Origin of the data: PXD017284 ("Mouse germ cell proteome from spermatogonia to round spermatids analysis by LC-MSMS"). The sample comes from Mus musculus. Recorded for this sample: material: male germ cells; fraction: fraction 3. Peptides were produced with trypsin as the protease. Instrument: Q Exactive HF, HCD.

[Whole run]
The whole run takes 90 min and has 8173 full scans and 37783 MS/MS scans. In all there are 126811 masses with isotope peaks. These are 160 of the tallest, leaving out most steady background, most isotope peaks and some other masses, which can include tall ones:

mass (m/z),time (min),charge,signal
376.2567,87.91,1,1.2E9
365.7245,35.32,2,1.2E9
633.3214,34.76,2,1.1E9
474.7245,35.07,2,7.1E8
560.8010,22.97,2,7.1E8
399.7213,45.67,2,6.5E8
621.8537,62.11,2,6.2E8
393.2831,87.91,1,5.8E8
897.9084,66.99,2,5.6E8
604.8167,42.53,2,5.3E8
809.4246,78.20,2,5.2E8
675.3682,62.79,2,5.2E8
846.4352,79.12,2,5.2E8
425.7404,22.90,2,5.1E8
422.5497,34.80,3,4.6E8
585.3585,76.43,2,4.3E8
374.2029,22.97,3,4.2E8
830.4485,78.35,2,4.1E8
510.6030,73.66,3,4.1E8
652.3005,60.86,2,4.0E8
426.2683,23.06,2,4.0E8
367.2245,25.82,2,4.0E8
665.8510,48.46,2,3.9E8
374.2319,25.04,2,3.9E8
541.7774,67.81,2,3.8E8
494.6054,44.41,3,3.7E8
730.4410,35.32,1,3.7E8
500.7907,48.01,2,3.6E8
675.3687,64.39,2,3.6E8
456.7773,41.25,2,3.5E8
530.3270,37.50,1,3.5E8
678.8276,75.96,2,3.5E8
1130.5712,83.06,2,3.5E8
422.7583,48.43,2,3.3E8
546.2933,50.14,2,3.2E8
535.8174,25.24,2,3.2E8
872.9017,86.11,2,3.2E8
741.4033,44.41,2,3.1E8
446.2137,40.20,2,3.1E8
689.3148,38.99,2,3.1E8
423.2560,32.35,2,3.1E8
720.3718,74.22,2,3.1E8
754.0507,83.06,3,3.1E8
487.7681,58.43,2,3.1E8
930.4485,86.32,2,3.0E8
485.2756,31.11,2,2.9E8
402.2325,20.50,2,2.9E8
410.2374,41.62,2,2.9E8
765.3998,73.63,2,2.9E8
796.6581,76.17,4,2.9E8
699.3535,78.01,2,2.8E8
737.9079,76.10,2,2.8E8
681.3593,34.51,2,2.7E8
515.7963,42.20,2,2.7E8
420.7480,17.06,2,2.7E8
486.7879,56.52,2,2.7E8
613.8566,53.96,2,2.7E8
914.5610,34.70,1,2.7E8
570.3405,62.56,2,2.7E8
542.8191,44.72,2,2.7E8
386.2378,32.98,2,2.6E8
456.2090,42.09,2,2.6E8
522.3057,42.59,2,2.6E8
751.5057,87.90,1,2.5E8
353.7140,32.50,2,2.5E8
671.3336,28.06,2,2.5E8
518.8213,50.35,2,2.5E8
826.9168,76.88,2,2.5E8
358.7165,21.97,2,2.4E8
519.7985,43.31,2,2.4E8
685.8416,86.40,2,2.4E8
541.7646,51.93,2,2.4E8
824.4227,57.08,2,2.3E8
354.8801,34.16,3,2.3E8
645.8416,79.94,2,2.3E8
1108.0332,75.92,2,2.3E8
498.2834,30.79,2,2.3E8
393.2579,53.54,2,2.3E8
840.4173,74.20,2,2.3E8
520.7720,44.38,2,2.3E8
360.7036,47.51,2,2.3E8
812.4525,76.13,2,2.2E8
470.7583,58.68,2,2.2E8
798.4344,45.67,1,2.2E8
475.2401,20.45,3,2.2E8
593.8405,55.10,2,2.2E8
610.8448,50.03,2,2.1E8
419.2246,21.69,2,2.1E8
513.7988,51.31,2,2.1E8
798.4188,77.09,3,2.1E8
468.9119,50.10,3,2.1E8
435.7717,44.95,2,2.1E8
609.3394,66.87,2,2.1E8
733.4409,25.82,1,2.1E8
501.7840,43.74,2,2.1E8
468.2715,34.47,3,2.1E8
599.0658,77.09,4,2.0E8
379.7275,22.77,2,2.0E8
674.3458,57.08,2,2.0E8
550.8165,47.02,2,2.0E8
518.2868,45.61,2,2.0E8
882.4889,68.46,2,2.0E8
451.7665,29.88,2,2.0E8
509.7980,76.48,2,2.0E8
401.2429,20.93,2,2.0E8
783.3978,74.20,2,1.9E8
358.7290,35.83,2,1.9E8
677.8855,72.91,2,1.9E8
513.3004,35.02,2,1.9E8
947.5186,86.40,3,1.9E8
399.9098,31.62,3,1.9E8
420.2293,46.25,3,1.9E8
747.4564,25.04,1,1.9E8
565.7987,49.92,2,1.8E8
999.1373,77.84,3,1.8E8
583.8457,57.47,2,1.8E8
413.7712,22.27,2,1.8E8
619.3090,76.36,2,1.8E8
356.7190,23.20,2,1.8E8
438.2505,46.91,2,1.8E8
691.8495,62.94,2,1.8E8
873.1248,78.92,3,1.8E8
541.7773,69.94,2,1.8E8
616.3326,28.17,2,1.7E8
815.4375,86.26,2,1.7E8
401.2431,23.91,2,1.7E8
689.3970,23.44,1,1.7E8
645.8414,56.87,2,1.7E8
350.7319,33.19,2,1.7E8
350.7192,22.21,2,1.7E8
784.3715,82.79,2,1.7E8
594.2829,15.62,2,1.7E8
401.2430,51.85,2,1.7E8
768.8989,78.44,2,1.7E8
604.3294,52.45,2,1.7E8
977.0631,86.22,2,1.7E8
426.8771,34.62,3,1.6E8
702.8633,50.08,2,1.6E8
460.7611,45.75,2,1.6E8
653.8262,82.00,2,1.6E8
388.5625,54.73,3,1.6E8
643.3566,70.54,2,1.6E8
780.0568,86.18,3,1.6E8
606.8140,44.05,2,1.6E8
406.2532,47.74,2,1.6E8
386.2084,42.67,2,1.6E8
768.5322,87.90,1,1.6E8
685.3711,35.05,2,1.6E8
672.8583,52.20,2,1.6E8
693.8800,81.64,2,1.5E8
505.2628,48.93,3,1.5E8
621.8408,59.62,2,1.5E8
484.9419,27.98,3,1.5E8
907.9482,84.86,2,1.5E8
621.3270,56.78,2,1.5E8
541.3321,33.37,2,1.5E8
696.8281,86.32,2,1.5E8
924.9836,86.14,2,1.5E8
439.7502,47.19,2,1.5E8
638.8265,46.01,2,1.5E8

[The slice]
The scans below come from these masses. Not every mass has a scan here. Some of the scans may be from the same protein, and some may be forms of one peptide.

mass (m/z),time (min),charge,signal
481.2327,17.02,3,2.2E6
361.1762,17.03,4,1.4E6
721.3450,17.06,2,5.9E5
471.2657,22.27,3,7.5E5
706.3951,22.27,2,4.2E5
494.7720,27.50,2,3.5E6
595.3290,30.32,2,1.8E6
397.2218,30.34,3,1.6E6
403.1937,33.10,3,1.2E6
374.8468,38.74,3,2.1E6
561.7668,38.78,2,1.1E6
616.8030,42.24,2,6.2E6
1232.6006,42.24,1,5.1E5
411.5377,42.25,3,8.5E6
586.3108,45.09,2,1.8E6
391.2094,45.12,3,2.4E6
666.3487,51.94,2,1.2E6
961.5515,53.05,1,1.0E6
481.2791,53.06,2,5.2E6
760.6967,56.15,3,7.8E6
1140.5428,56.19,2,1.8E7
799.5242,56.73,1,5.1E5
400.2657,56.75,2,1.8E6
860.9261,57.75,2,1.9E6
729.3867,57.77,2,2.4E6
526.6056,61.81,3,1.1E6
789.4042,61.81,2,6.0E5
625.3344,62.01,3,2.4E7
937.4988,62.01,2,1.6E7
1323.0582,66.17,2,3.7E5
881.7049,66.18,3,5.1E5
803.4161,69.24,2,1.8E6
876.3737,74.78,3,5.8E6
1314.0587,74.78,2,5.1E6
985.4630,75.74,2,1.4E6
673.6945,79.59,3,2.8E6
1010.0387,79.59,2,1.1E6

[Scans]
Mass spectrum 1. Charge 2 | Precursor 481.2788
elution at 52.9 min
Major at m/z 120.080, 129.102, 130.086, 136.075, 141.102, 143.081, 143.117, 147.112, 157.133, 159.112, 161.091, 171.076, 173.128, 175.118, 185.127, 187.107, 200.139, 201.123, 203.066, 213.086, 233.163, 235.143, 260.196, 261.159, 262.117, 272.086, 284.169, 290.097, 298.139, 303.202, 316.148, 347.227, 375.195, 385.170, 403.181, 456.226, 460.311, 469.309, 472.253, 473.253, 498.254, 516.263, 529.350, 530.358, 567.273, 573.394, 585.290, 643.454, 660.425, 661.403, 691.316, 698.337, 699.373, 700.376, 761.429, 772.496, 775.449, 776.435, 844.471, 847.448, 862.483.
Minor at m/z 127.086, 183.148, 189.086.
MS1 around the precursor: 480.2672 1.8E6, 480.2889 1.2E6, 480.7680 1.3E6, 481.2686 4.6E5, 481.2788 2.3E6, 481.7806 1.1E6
Fragment ions: 147.112 -> y_1 +K; 260.196 -> y_2 +L; 347.227 -> y_3 +S; 460.311 -> y_4 +L; 573.394 -> y_5 +L; 660.425 -> y_6 +S; 775.449 -> y_7 +D; 862.483 -> y_8 +S; 187.107 -> b_2 +VS; 129.102 -> y_1-H2O; 130.086 -> y_1-NH3; 844.471 -> y_8-H2O; 159.112 -> a_2; 272.086 -> int. SDS-H2O; 290.097 -> int. SDS; 298.139 -> int. DSL-H2O; 316.148 -> int. DSL; 403.181 -> int. SDSL
Possible identities: {"VSDSLLSLK": "99%"}
Protein: Fanconi anemia group I protein homolog (Fanci, Q8K368)

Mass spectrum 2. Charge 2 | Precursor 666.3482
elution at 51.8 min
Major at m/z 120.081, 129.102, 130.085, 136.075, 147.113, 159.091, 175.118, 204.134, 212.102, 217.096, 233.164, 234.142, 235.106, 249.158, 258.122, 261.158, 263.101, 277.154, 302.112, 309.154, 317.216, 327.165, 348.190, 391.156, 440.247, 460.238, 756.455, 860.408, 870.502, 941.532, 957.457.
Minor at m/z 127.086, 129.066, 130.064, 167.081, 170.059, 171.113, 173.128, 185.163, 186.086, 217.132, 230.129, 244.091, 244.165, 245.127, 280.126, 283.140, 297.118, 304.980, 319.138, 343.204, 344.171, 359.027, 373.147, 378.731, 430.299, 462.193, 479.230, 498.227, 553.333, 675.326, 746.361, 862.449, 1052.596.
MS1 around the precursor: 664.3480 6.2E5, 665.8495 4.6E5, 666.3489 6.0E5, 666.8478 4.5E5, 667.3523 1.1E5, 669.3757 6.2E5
Fragment ions: 147.113 -> y_1 +K; 204.134 -> y_2 +G; 317.216 -> y_3 +L; 430.299 -> y_4 +I; 756.455 -> y_7 +PTQ; 378.731 -> y_7++; 870.502 -> y_8 +N; 941.532 -> y_9 +A; 263.101 -> b_2 +FD; 391.156 -> b_3 +Q; 462.193 -> b_4 +A; 129.102 -> y_1-H2O; 130.085 -> y_1-NH3; 373.147 -> b_3-H2O; 235.106 -> a_2; 283.140 -> int. ANP; 309.154 -> int. PTQ-H2O; 327.165 -> int. PTQ; 440.247 -> int. PTQI; 553.333 -> int. PTQIL; 120.081 -> Imm-F
Possible identities: {"FDQANPTQILGK": "99%"}
Protein: Phospholipase A-2-activating protein (Plaa, P27612)

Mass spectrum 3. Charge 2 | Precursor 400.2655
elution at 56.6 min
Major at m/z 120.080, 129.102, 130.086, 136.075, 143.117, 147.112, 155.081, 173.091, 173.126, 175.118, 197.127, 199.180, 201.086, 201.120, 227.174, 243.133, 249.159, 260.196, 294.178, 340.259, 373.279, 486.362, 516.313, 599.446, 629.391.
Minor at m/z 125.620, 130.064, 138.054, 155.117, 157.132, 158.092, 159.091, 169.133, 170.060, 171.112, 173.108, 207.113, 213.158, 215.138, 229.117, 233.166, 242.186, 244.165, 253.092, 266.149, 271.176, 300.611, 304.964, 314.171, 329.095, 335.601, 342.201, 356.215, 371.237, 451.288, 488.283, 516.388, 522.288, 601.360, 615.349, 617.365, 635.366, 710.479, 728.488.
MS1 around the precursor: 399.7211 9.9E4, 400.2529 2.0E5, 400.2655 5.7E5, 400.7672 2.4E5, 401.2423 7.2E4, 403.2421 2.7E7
Fragment ions: 147.112 -> y_1 +K; 260.196 -> y_2 +L; 373.279 -> y_3 +L; 486.362 -> y_4 +I; 599.446 -> y_5 +L; 728.488 -> y_6 +E; 201.086 -> b_2 +AE; 314.171 -> b_3 +L; 129.102 -> y_1-H2O; 130.086 -> y_1-NH3; 242.186 -> y_2-H2O; 710.479 -> y_6-H2O; 173.091 -> a_2; 340.259 -> int. LIL; 356.215 -> int. ELI
Possible identities: {"AELILLK": "98%"}
Protein: GRIP and coiled-coil domain-containing protein 2 (Gcc2, Q8CHG3) (or a close relative)

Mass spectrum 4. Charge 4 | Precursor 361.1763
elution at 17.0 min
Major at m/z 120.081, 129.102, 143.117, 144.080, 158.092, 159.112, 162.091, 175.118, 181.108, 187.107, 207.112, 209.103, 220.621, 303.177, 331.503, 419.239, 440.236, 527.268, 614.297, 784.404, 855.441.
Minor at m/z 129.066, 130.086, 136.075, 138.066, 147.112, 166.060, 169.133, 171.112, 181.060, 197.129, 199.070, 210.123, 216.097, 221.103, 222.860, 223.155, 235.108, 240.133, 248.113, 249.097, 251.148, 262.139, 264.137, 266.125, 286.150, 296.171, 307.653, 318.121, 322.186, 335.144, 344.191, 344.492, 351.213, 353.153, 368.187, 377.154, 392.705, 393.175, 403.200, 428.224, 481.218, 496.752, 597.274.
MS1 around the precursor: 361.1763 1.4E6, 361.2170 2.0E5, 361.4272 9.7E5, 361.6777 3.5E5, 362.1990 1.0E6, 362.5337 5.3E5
Fragment ions: 175.118 -> y_1 +R; 303.177 -> y_2 +Q; 440.236 -> y_3 +H; 220.621 -> y_3++; 527.268 -> y_4 +S; 264.137 -> y_4++; 614.297 -> y_5 +S; 307.653 -> y_5++; 784.404 -> y_7 +GL; 392.705 -> y_7++; 262.139 -> y_7+++; 855.441 -> y_8 +A; 428.224 -> y_8++; 496.752 -> y_9++ +H; 331.503 -> y_9+++; 403.200 -> y_11+++ +SQ; 235.108 -> b_2 +SF; 158.092 -> y_1-NH3; 286.150 -> y_2-NH3; 597.274 -> y_5-NH3; 207.112 -> a_2; 129.066 -> int. AG; 143.117 -> int. GL-CO; 171.112 -> int. GL; 181.108 -> int. HA-CO; 209.103 -> int. HA; 216.097 -> int. SQ; 266.125 -> int. QH; 335.144 -> int. SQH-H2O; 353.153 -> int. SQH; 120.081 -> Imm-F
Possible identities: {"SFSQHAGLSSHQR": "99%"}
Protein: Zinc finger and SCAN domain-containing protein 21 (Zscan21, Q07231)

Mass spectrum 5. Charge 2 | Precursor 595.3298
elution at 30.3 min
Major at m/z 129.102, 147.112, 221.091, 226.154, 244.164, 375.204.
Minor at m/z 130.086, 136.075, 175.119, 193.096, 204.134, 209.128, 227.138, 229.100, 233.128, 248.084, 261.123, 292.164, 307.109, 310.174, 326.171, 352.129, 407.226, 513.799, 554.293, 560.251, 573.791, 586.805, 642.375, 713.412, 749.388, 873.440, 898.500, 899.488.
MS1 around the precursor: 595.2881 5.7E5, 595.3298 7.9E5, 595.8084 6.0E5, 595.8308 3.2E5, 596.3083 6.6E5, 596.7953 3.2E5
Fragment ions: 147.112 -> y_1 +K; 204.134 -> y_2 +G; 642.375 -> y_6; 713.412 -> y_7 +A; 898.500 -> y_9 +GQ; 513.799 -> y_10++ +K; 292.164 -> b_2 +YK; 873.440 -> b_8; 129.102 -> y_1-H2O; 130.086 -> y_1-NH3; 136.075 -> Imm-Y
Possible identities: {"YKGQAPDLIGK": "99%"}
Protein: HECT-type E3 ubiquitin transferase (Herc1, E9PZP8)

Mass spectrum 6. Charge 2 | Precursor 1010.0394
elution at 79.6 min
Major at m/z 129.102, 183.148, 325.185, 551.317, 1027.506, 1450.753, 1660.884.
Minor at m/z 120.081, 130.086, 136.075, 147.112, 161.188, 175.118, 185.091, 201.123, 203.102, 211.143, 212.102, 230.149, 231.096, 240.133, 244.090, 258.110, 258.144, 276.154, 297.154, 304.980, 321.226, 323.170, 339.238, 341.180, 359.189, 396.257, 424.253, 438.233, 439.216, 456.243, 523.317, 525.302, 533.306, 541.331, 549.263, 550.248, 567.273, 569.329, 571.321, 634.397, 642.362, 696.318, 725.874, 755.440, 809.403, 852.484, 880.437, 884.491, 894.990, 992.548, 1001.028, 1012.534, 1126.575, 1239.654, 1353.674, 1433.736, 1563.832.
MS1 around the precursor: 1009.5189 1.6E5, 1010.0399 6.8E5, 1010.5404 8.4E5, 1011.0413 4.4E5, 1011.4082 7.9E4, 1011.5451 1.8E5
Fragment ions: 147.112 -> y_1 +K; 276.154 -> y_2 +E; 439.216 -> y_3 +Y; 567.273 -> y_4 +Q; 696.318 -> y_5 +E; 809.403 -> y_6 +I; 880.437 -> y_7 +A; 1027.506 -> y_8 +F; 1126.575 -> y_9 +V; 1239.654 -> y_10 +L; 1450.753 -> y_12 +PN; 725.874 -> y_12++; 1563.832 -> y_13 +I; 1660.884 -> y_14 +P; 894.990 -> y_15++ +K; 231.096 -> b_2 +ET; 359.189 -> b_3 +K; 456.243 -> b_4 +P; 569.329 -> b_5 +I; 129.102 -> y_1-H2O; 130.086 -> y_1-NH3; 258.144 -> y_2-H2O; 549.263 -> y_4-H2O; 550.248 -> y_4-NH3; 1433.736 -> y_12-NH3; 341.180 -> b_3-H2O; 438.233 -> b_4-H2O; 551.317 -> b_5-H2O; 203.102 -> a_2; 541.331 -> a_5; 1001.028 -> prec-H2O++; 183.148 -> int. PI-CO; 211.143 -> int. PI; 212.102 -> int. PN; 230.149 -> int. TK; 325.185 -> int. IPN; 339.238 -> int. KPI; 424.253 -> int. PNLV; 571.321 -> int. PNLVF; 642.362 -> int. PNLVFA; 120.081 -> Imm-F; 136.075 -> Imm-Y
Possible identities: {"ETKPIPNLVFAIEQYEK": "99%"}
Protein: Fanconi anemia group I protein homolog (Fanci, Q8K368)

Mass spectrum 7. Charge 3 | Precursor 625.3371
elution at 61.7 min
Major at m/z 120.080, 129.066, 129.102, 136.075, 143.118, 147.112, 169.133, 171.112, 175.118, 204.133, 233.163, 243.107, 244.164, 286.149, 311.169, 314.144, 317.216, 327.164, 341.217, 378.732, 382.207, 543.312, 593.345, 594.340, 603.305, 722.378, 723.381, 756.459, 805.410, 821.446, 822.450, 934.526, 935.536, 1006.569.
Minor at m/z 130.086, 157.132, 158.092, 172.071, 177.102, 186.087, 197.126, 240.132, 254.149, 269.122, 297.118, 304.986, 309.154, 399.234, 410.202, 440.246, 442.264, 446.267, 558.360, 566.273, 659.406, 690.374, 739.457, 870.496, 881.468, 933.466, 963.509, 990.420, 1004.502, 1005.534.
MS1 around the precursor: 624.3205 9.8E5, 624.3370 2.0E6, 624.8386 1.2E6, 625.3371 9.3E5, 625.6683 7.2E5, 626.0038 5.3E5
Relative to scan 2, this peptide measures about 542.31 Da heavier. The peaks in common include that scan's y_1, y_2, y_3, y_7, y_7++ and y_8. Moved by the same mass: that scan's b_2 to 805.410 (b_7 here), b_3 to 933.466 (b_8 here), b_4 to 1004.502 (b_9 here).
Fragment ions: 147.112 -> y_1 +K; 204.133 -> y_2 +G; 317.216 -> y_3 +L; 558.360 -> y_5 +QI; 659.406 -> y_6 +T; 756.459 -> y_7 +P; 378.732 -> y_7++; 870.496 -> y_8 +N; 442.264 -> b_4; 543.312 -> b_5 +T; 690.374 -> b_6 +F; 805.410 -> b_7 +D; 933.466 -> b_8 +Q; 1004.502 -> b_9 +A; 129.102 -> y_1-H2O; 130.086 -> y_1-NH3; 240.132 -> b_2-H2O; 311.169 -> b_3-H2O; 309.154 -> int. PTQ-H2O; 314.144 -> int. QAN; 327.164 -> int. PTQ; 440.246 -> int. PTQI; 120.080 -> Imm-F
Possible identities: {"KEALTFDQANPTQILGK": "99%"}
Protein: Phospholipase A-2-activating protein (Plaa, P27612)

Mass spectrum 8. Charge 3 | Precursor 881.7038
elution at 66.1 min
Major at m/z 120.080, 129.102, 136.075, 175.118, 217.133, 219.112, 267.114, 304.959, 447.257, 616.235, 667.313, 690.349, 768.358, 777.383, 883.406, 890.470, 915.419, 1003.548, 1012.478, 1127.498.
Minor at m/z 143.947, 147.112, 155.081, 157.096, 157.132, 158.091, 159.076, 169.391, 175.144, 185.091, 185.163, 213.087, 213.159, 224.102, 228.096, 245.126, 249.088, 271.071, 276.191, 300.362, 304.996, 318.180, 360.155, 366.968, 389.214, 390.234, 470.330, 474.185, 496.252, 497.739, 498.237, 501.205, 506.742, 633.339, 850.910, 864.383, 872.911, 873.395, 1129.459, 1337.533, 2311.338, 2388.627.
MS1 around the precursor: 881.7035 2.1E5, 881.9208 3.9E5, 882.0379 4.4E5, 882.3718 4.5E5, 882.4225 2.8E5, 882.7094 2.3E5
Fragment ions: 175.118 -> y_1 +R; 496.252 -> y_4 +SAY; 667.313 -> y_6 +GN; 768.358 -> y_7 +T; 915.419 -> y_8 +F; 1012.478 -> y_9 +P; 506.742 -> y_9++; 1127.498 -> y_10 +D; 158.091 -> y_1-NH3; 497.739 -> y_9-H2O++; 498.237 -> y_9-NH3++; 267.114 -> a_2; 360.155 -> int. DPF; 120.080 -> Imm-F; 136.075 -> Imm-Y
Possible identities: {"YMPGSAGMDTTM(ox)TGVDPFTGNSAYR": "50%", "YMPGSAGM(ox)DTTMTGVDPFTGNSAYR": "25%", "YM(ox)PGSAGMDTTMTGVDPFTGNSAYR": "10%"}
Protein: Phospholipase A-2-activating protein (Plaa, P27612)

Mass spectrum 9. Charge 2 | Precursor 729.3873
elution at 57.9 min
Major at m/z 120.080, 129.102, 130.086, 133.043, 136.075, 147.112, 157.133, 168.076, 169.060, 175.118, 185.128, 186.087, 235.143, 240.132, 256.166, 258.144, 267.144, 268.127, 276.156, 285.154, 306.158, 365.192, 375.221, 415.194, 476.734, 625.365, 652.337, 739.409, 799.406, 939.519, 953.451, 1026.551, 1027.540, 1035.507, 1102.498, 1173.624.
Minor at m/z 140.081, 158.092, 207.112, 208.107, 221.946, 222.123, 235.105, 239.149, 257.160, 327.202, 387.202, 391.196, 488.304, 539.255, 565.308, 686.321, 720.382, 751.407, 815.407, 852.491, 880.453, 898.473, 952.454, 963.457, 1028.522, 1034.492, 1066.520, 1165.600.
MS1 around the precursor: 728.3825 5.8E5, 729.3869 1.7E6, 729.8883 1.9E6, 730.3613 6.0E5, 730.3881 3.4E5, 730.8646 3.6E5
Fragment ions: 147.112 -> y_1 +K; 276.156 -> y_2 +E; 375.221 -> y_3 +V; 488.304 -> y_4 +I; 625.365 -> y_5 +H; 739.409 -> y_6 +N; 852.491 -> y_7 +L; 939.519 -> y_8 +S; 1026.551 -> y_9 +S; 1173.624 -> y_10 +F; 186.087 -> b_2 +QG; 285.154 -> b_3 +V; 129.102 -> y_1-H2O; 130.086 -> y_1-NH3; 258.144 -> y_2-H2O; 168.076 -> b_2-H2O; 169.060 -> b_2-NH3; 267.144 -> b_3-H2O; 268.127 -> b_3-NH3; 415.194 -> b_4-NH3; 815.407 -> b_8-H2O; 952.454 -> b_9-H2O; 953.451 -> b_9-NH3; 476.734 -> b_9-H2O++; 1066.520 -> b_10-NH3; 1165.600 -> b_11-NH3; 158.092 -> a_2; 257.160 -> a_3; 720.382 -> prec-H2O++; 207.112 -> int. FS-CO; 235.105 -> int. FS; 365.192 -> int. LNH; 391.196 -> int. GVFS; 120.080 -> Imm-F
Possible identities: {"QGVFSSLNHIVEK": "99%"}
Protein: Integrator complex subunit 3 (Ints3, Q7TPD0)

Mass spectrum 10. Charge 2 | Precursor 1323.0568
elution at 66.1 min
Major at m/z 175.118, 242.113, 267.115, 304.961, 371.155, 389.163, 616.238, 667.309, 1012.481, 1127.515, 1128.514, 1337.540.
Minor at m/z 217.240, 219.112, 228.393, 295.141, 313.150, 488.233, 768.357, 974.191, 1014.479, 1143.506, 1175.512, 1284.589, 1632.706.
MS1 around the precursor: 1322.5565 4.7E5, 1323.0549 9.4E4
Fragment ions: 175.118 -> y_1 +R; 667.309 -> y_6; 768.357 -> y_7 +T; 1012.481 -> y_9 +PF; 1127.515 -> y_10 +D; 1632.706 -> y_15; 267.115 -> a_2; 242.113 -> int. PGS; 313.150 -> int. PGSA; 1128.514 -> y_10 isotope
Possible identities: {"YMPGSAGMDTTM(ox)TGVDPFTGNSAYR selected as M+2": "60%", "YMPGSAGM(ox)DTTMTGVDPFTGNSAYR selected as M+2": "15%", "YM(ox)PGSAGMDTTMTGVDPFTGNSAYR selected as M+2": "10%", "YMP(ox)GSAGMDTTMTGVDPFTGNSAYR selected as M+2": "5%"}
Protein: Phospholipase A-2-activating protein (Plaa, P27612)

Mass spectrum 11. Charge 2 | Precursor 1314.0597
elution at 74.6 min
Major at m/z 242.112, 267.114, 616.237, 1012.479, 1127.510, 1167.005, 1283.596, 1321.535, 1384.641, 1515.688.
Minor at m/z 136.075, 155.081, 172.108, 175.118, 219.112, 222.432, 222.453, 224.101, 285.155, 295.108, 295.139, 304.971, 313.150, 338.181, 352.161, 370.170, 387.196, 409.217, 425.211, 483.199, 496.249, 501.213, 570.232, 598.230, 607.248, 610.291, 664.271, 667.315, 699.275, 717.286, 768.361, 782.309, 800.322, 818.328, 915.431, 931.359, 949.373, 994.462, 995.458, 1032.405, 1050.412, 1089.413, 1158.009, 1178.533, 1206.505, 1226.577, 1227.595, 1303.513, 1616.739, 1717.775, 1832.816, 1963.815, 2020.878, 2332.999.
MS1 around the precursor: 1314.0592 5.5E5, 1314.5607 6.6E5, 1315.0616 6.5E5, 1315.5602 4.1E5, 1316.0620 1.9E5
Fragment ions: 175.118 -> y_1 +R; 338.181 -> y_2 +Y; 409.217 -> y_3 +A; 496.249 -> y_4 +S; 610.291 -> y_5 +N; 667.315 -> y_6 +G; 768.361 -> y_7 +T; 915.431 -> y_8 +F; 1012.479 -> y_9 +P; 1127.510 -> y_10 +D; 1226.577 -> y_11 +V; 1283.596 -> y_12 +G; 1384.641 -> y_13 +T; 1515.688 -> y_14 +M; 1616.739 -> y_15 +T; 1717.775 -> y_16 +T; 1832.816 -> y_17 +D; 1963.815 -> y_18 +M; 2020.878 -> y_19 +G; 2332.999 -> y_23; 1167.005 -> y_23++; 295.108 -> b_2 +YM; 607.248 -> b_6; 664.271 -> b_7 +G; 994.462 -> y_9-H2O; 995.458 -> y_9-NH3; 1158.009 -> y_23-H2O++; 267.114 -> a_2; 155.081 -> int. PG; 224.101 -> int. PGS-H2O; 242.112 -> int. PGS; 313.150 -> int. PGSA; 370.170 -> int. PGSAG; 501.213 -> int. PGSAGM; 136.075 -> Imm-Y
Possible identities: {"YMPGSAGMDTTMTGVDPFTGNSAYR": "99%"}
Protein: Phospholipase A-2-activating protein (Plaa, P27612)

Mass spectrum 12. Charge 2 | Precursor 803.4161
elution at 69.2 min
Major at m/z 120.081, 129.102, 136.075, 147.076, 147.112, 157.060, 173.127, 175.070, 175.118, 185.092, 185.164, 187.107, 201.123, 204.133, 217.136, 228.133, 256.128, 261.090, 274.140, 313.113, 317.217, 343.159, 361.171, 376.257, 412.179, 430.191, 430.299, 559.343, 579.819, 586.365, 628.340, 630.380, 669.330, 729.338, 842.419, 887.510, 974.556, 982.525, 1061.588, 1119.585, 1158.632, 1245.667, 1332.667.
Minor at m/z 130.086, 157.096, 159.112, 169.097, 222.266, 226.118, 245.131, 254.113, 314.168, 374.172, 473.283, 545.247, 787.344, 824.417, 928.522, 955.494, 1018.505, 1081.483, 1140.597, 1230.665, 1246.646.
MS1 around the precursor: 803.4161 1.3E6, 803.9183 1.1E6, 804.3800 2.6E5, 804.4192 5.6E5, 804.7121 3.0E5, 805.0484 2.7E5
Fragment ions: 175.118 -> y_1 +R; 669.330 -> y_6; 982.525 -> y_9 +SLL; 1119.585 -> y_10 +H; 261.090 -> b_2 +ME; 374.172 -> b_3 +L
Possible identities: {"MELLHSLLPQGPDR": "90%"}
Protein: HECT-type E3 ubiquitin transferase (Herc1, E9PZP8)

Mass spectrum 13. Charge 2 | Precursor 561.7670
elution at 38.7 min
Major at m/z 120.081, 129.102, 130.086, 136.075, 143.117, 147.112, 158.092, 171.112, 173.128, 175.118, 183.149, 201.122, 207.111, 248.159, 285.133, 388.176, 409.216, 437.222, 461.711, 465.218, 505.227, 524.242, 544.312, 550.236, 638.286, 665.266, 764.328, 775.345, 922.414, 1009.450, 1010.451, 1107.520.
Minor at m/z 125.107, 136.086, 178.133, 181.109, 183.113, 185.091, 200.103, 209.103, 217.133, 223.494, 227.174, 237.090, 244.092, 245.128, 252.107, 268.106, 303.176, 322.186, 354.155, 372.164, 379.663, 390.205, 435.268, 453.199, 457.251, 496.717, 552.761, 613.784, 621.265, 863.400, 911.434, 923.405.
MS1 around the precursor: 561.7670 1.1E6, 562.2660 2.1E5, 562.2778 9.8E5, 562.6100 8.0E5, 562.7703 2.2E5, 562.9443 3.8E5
Fragment ions: 175.118 -> y_1 +R; 322.186 -> y_2 +F; 409.216 -> y_3 +S; 524.242 -> y_4 +D; 638.286 -> y_5 +N; 775.345 -> y_6 +H; 388.176 -> y_6++; 922.414 -> y_7 +F; 461.711 -> y_7++; 1009.450 -> y_8 +S; 505.227 -> y_8++; 201.122 -> b_2 +LS; 158.092 -> y_1-NH3; 621.265 -> y_5-NH3; 379.663 -> y_6-NH3++; 453.199 -> y_7-NH3++; 496.717 -> y_8-NH3++; 183.113 -> b_2-H2O; 173.128 -> a_2; 552.761 -> prec-H2O++; 252.107 -> int. HN; 285.133 -> int. FH; 354.155 -> int. SFH-H2O; 372.164 -> int. SFH; 120.081 -> Imm-F; 1010.451 -> y_8 isotope
Possible identities: {"LSFHNDSFR": "99%"}
Protein: Intermembrane lipid transfer protein VPS13C (Vps13c, Q8BX70)
Probably co-isolated: LGAQAHPFVVDC(cam)SQR (3+, m/z 562.28): 171.112 -> b_2; 303.176 -> y_2; 390.205 -> y_3; 550.236 -> y_4; 665.266 -> y_5; 764.328 -> y_6; 863.400 -> y_7; 1107.520 -> y_9

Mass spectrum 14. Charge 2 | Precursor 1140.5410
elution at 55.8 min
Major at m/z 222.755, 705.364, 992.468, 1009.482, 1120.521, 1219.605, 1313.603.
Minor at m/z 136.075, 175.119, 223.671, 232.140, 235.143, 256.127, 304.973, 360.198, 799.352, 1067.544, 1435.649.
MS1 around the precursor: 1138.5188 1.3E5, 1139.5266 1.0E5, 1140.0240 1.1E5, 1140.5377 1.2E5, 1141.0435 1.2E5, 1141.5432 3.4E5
Fragment ions: 175.119 -> y_1 +R; 232.140 -> y_2 +G; 705.364 -> y_7; 992.468 -> y_10 +TAD; 1120.521 -> y_11 +Q; 1219.605 -> y_12 +V; 1009.482 -> y_21++; 360.198 -> b_3 +YVP; 235.143 -> a_2; 256.127 -> int. PGT; 136.075 -> Imm-Y
Possible identities: {"YVPGTSGPSNTVQTADPFTGAGR": "90%"}
Protein: Phospholipase A-2-activating protein (Plaa, P27612)

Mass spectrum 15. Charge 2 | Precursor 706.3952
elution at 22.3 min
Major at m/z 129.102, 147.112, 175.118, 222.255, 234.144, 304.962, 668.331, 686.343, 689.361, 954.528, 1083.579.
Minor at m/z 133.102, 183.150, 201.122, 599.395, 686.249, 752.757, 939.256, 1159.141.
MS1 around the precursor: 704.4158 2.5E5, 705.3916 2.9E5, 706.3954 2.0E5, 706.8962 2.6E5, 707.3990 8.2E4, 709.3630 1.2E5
Fragment ions: 147.112 -> y_1 +K; 234.144 -> y_2 +S; 954.528 -> y_8; 1083.579 -> y_9 +E; 129.102 -> y_1-H2O
Possible identities: {"KTVETLQHQLSK": "90%"}
Protein: GRIP and coiled-coil domain-containing protein 2 (Gcc2, Q8CHG3)

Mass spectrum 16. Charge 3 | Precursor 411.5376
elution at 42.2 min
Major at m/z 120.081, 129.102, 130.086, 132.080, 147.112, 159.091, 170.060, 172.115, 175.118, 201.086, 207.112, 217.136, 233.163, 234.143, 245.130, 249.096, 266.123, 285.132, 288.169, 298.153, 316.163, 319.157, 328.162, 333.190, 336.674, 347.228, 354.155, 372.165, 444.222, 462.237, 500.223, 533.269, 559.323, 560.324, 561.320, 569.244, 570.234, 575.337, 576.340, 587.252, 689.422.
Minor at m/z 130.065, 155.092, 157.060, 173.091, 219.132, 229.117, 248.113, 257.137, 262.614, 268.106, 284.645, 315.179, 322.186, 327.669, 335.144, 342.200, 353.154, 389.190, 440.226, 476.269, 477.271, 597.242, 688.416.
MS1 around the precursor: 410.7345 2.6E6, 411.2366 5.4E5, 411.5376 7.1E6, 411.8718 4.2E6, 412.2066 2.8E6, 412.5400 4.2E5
Fragment ions: 147.112 -> y_1 +K; 333.190 -> y_2 +W; 462.237 -> y_3 +E; 533.269 -> y_4 +A; 372.165 -> b_3 +SFH; 500.223 -> b_4 +Q; 587.252 -> b_5 +S; 129.102 -> y_1-H2O; 130.086 -> y_1-NH3; 315.179 -> y_2-H2O; 316.163 -> y_2-NH3; 444.222 -> y_3-H2O; 354.155 -> b_3-H2O; 569.244 -> b_5-H2O; 207.112 -> a_2; 173.091 -> int. AE-CO; 201.086 -> int. AE; 257.137 -> int. FH-CO; 266.123 -> int. HQ; 285.132 -> int. FH; 335.144 -> int. HQS-H2O; 353.154 -> int. HQS; 120.081 -> Imm-F; 159.091 -> Imm-W
Possible identities: {"SFHQSLAEWK": "99%"}
Protein: Sodium/potassium-transporting ATPase subunit beta-3 (Atp1b3, P97370)

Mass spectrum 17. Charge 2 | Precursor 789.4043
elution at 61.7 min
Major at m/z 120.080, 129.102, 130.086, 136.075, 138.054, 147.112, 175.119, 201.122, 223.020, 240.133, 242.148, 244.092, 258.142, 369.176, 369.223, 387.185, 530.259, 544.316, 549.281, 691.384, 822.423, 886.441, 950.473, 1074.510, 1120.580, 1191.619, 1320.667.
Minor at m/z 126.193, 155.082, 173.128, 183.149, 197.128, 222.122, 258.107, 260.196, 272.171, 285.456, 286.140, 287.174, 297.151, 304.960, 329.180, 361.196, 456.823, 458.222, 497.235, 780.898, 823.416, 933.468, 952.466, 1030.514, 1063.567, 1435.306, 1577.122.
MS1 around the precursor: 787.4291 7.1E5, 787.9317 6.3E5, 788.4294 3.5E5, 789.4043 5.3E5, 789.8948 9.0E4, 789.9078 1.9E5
Fragment ions: 175.119 -> y_1 +R; 544.316 -> y_5; 691.384 -> y_6 +F; 822.423 -> y_7 +M; 950.473 -> y_8 +Q; 1063.567 -> y_9 +L; 1120.580 -> y_10 +G; 1191.619 -> y_11 +A; 1320.667 -> y_12 +E; 258.142 -> b_2 +EK; 387.185 -> b_3 +E; 458.222 -> b_4 +A; 933.468 -> y_8-NH3; 240.133 -> b_2-H2O; 369.176 -> b_3-H2O; 497.235 -> b_5-H2O; 780.898 -> prec-NH3++; 242.148 -> int. LQ; 258.107 -> int. EAG; 329.180 -> int. KEA; 120.080 -> Imm-F
Possible identities: {"EKEAGLQMFGQLAR": "99%"}
Protein: Ubiquitin conjugation factor E4 A (Ube4a, E9Q735)

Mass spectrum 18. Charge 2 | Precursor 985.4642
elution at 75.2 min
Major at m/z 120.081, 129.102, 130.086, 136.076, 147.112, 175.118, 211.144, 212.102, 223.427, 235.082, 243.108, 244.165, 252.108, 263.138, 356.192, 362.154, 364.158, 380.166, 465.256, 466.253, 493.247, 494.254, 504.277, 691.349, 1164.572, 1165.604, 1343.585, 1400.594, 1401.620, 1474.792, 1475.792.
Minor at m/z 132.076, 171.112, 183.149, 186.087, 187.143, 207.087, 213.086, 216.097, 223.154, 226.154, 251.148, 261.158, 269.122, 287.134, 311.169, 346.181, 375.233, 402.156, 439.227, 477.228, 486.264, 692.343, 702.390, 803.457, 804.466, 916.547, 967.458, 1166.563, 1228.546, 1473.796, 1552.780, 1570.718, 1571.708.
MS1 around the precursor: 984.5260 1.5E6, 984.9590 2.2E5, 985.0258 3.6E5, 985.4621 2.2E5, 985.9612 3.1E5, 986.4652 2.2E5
Fragment ions: 175.118 -> y_1 +R; 346.181 -> y_4 +GGG; 691.349 -> y_7 +PFT; 1228.546 -> y_12; 1343.585 -> y_13 +N(deam); 1400.594 -> y_14 +G; 1570.718 -> y_16 +GL; 186.087 -> b_2 +GQ; 287.134 -> b_3 +T; 269.122 -> b_3-H2O; 439.227 -> b_5-H2O; 120.081 -> Imm-F
Possible identities: {"GQTLGLGN(deam)TSFSDPFTGGGR": "98%"}
Protein: Phospholipase A-2-activating protein (Plaa, P27612)

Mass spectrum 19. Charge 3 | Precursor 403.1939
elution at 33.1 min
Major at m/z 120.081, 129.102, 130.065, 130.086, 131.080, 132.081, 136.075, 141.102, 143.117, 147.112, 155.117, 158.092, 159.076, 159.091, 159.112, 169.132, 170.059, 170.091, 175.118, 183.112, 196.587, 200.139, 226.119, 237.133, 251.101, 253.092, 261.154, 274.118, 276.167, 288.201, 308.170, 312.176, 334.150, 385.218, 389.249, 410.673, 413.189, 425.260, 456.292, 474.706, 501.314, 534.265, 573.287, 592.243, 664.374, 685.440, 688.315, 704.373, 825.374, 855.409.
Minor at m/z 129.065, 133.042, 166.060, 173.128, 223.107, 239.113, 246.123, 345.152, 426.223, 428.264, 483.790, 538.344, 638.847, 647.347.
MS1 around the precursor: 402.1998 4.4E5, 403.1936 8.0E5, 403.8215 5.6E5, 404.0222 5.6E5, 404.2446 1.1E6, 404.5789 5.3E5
Fragment ions: 175.118 -> y_1 +R; 312.176 -> y_2 +H; 426.223 -> y_3 +N; 573.287 -> y_4 +F; 688.315 -> y_5 +D; 825.374 -> y_6 +H; 413.189 -> y_6++; 158.092 -> y_1-NH3; 120.081 -> Imm-F; 159.091 -> Imm-W
Possible identities: {"WPVHDFNHR": "99%"}
Protein: HECT-type E3 ubiquitin transferase (Herc1, E9PZP8)

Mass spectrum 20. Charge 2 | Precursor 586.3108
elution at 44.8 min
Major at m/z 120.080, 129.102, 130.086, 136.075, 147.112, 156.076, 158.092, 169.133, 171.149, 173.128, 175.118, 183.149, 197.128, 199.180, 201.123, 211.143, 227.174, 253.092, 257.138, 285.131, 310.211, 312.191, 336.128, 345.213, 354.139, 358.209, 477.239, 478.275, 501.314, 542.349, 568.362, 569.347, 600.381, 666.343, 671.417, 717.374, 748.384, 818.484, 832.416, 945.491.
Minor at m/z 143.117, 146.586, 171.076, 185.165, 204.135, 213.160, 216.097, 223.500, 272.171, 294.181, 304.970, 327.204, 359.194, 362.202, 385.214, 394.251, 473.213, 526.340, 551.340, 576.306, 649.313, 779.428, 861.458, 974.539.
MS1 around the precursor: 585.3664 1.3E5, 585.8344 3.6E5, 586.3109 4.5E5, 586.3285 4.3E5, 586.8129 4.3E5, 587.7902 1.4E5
Fragment ions: 175.118 -> y_1 +R; 501.314 -> y_4 +VNL; 600.381 -> y_5 +V; 671.417 -> y_6 +A; 818.484 -> y_7 +F; 478.275 -> y_8++ +H; 354.139 -> b_3 +TDH; 158.092 -> y_1-NH3; 385.214 -> y_3-NH3; 336.128 -> b_3-H2O; 120.080 -> Imm-F
Possible identities: {"TDHFAVVNLR": "99%"}
Protein: Fanconi anemia group I protein homolog (Fanci, Q8K368)

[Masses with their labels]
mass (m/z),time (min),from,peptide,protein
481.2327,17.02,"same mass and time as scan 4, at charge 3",SFSQHAGLSSHQR,Zscan21
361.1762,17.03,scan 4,SFSQHAGLSSHQR,Zscan21
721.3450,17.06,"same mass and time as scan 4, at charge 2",SFSQHAGLSSHQR,Zscan21
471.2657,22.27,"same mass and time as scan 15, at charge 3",KTVETLQHQLSK,Gcc2
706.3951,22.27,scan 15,KTVETLQHQLSK,Gcc2
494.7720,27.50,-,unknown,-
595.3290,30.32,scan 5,YKGQAPDLIGK,Herc1
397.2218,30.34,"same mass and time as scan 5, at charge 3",YKGQAPDLIGK,Herc1
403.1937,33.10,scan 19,WPVHDFNHR,Herc1
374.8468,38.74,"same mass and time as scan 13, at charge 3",LSFHNDSFR,Vps13c
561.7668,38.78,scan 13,LSFHNDSFR,Vps13c
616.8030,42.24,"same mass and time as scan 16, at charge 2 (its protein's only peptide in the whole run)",SFHQSLAEWK,Atp1b3 (rests on one peptide)
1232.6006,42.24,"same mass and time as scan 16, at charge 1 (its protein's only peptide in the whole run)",SFHQSLAEWK,Atp1b3 (rests on one peptide)
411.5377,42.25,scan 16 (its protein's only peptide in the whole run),SFHQSLAEWK,Atp1b3 (rests on one peptide)
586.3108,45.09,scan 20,TDHFAVVNLR,Fanci
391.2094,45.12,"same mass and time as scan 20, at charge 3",TDHFAVVNLR,Fanci
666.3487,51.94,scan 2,FDQANPTQILGK,Plaa
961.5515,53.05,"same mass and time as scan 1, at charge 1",VSDSLLSLK,Fanci
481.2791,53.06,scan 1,VSDSLLSLK,Fanci
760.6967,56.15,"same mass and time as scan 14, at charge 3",YVPGTSGPSNTVQTADPFTGAGR,Plaa
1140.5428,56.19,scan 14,YVPGTSGPSNTVQTADPFTGAGR,Plaa
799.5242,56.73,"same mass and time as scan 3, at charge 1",AELILLK,Gcc2 (or a close relative)
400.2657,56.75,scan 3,AELILLK,Gcc2 (or a close relative)
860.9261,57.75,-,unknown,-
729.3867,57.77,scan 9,QGVFSSLNHIVEK,Ints3
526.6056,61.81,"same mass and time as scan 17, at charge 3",EKEAGLQMFGQLAR,Ube4a
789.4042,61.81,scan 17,EKEAGLQMFGQLAR,Ube4a
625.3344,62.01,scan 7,KEALTFDQANPTQILGK,Plaa
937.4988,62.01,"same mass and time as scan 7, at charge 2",KEALTFDQANPTQILGK,Plaa
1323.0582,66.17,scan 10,YMPGSAGMDTTM(ox)TGVDPFTGNSAYR selected as M+2 (site uncertain),Plaa
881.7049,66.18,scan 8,YMPGSAGMDTTM(ox)TGVDPFTGNSAYR (site uncertain),Plaa
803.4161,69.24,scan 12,MELLHSLLPQGPDR,Herc1
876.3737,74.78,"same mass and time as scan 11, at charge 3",YMPGSAGMDTTMTGVDPFTGNSAYR,Plaa
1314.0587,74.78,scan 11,YMPGSAGMDTTMTGVDPFTGNSAYR,Plaa
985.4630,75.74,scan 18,GQTLGLGN(deam)TSFSDPFTGGGR,Plaa
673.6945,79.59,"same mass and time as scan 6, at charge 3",ETKPIPNLVFAIEQYEK,Fanci
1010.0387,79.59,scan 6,ETKPIPNLVFAIEQYEK,Fanci

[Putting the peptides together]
- Scans 1, 6 and 20: 3 peptides of Fanconi anemia group I protein homolog (Fanci, Q8K368). These scans cover residues 799-807, 1065-1074 and 1245-1261 of its 1330 residues.
- Scans 2, 7, 8, 10, 11, 14 and 18: 5 peptides of Phospholipase A-2-activating protein (Plaa, P27612). These scans cover residues 457-524 and 538-554 of its 794 residues.
- Scans 3 and 15: 2 peptides of GRIP and coiled-coil domain-containing protein 2 (Gcc2, Q8CHG3). These scans cover residues 915-921 and 1448-1459 of its 1680 residues. 1 of the peptides could also come from a close relative.
- Scans 5, 12 and 19: 3 peptides of HECT-type E3 ubiquitin transferase (Herc1, E9PZP8). These scans cover residues 861-874, 2093-2101 and 3056-3066 of its 4859 residues.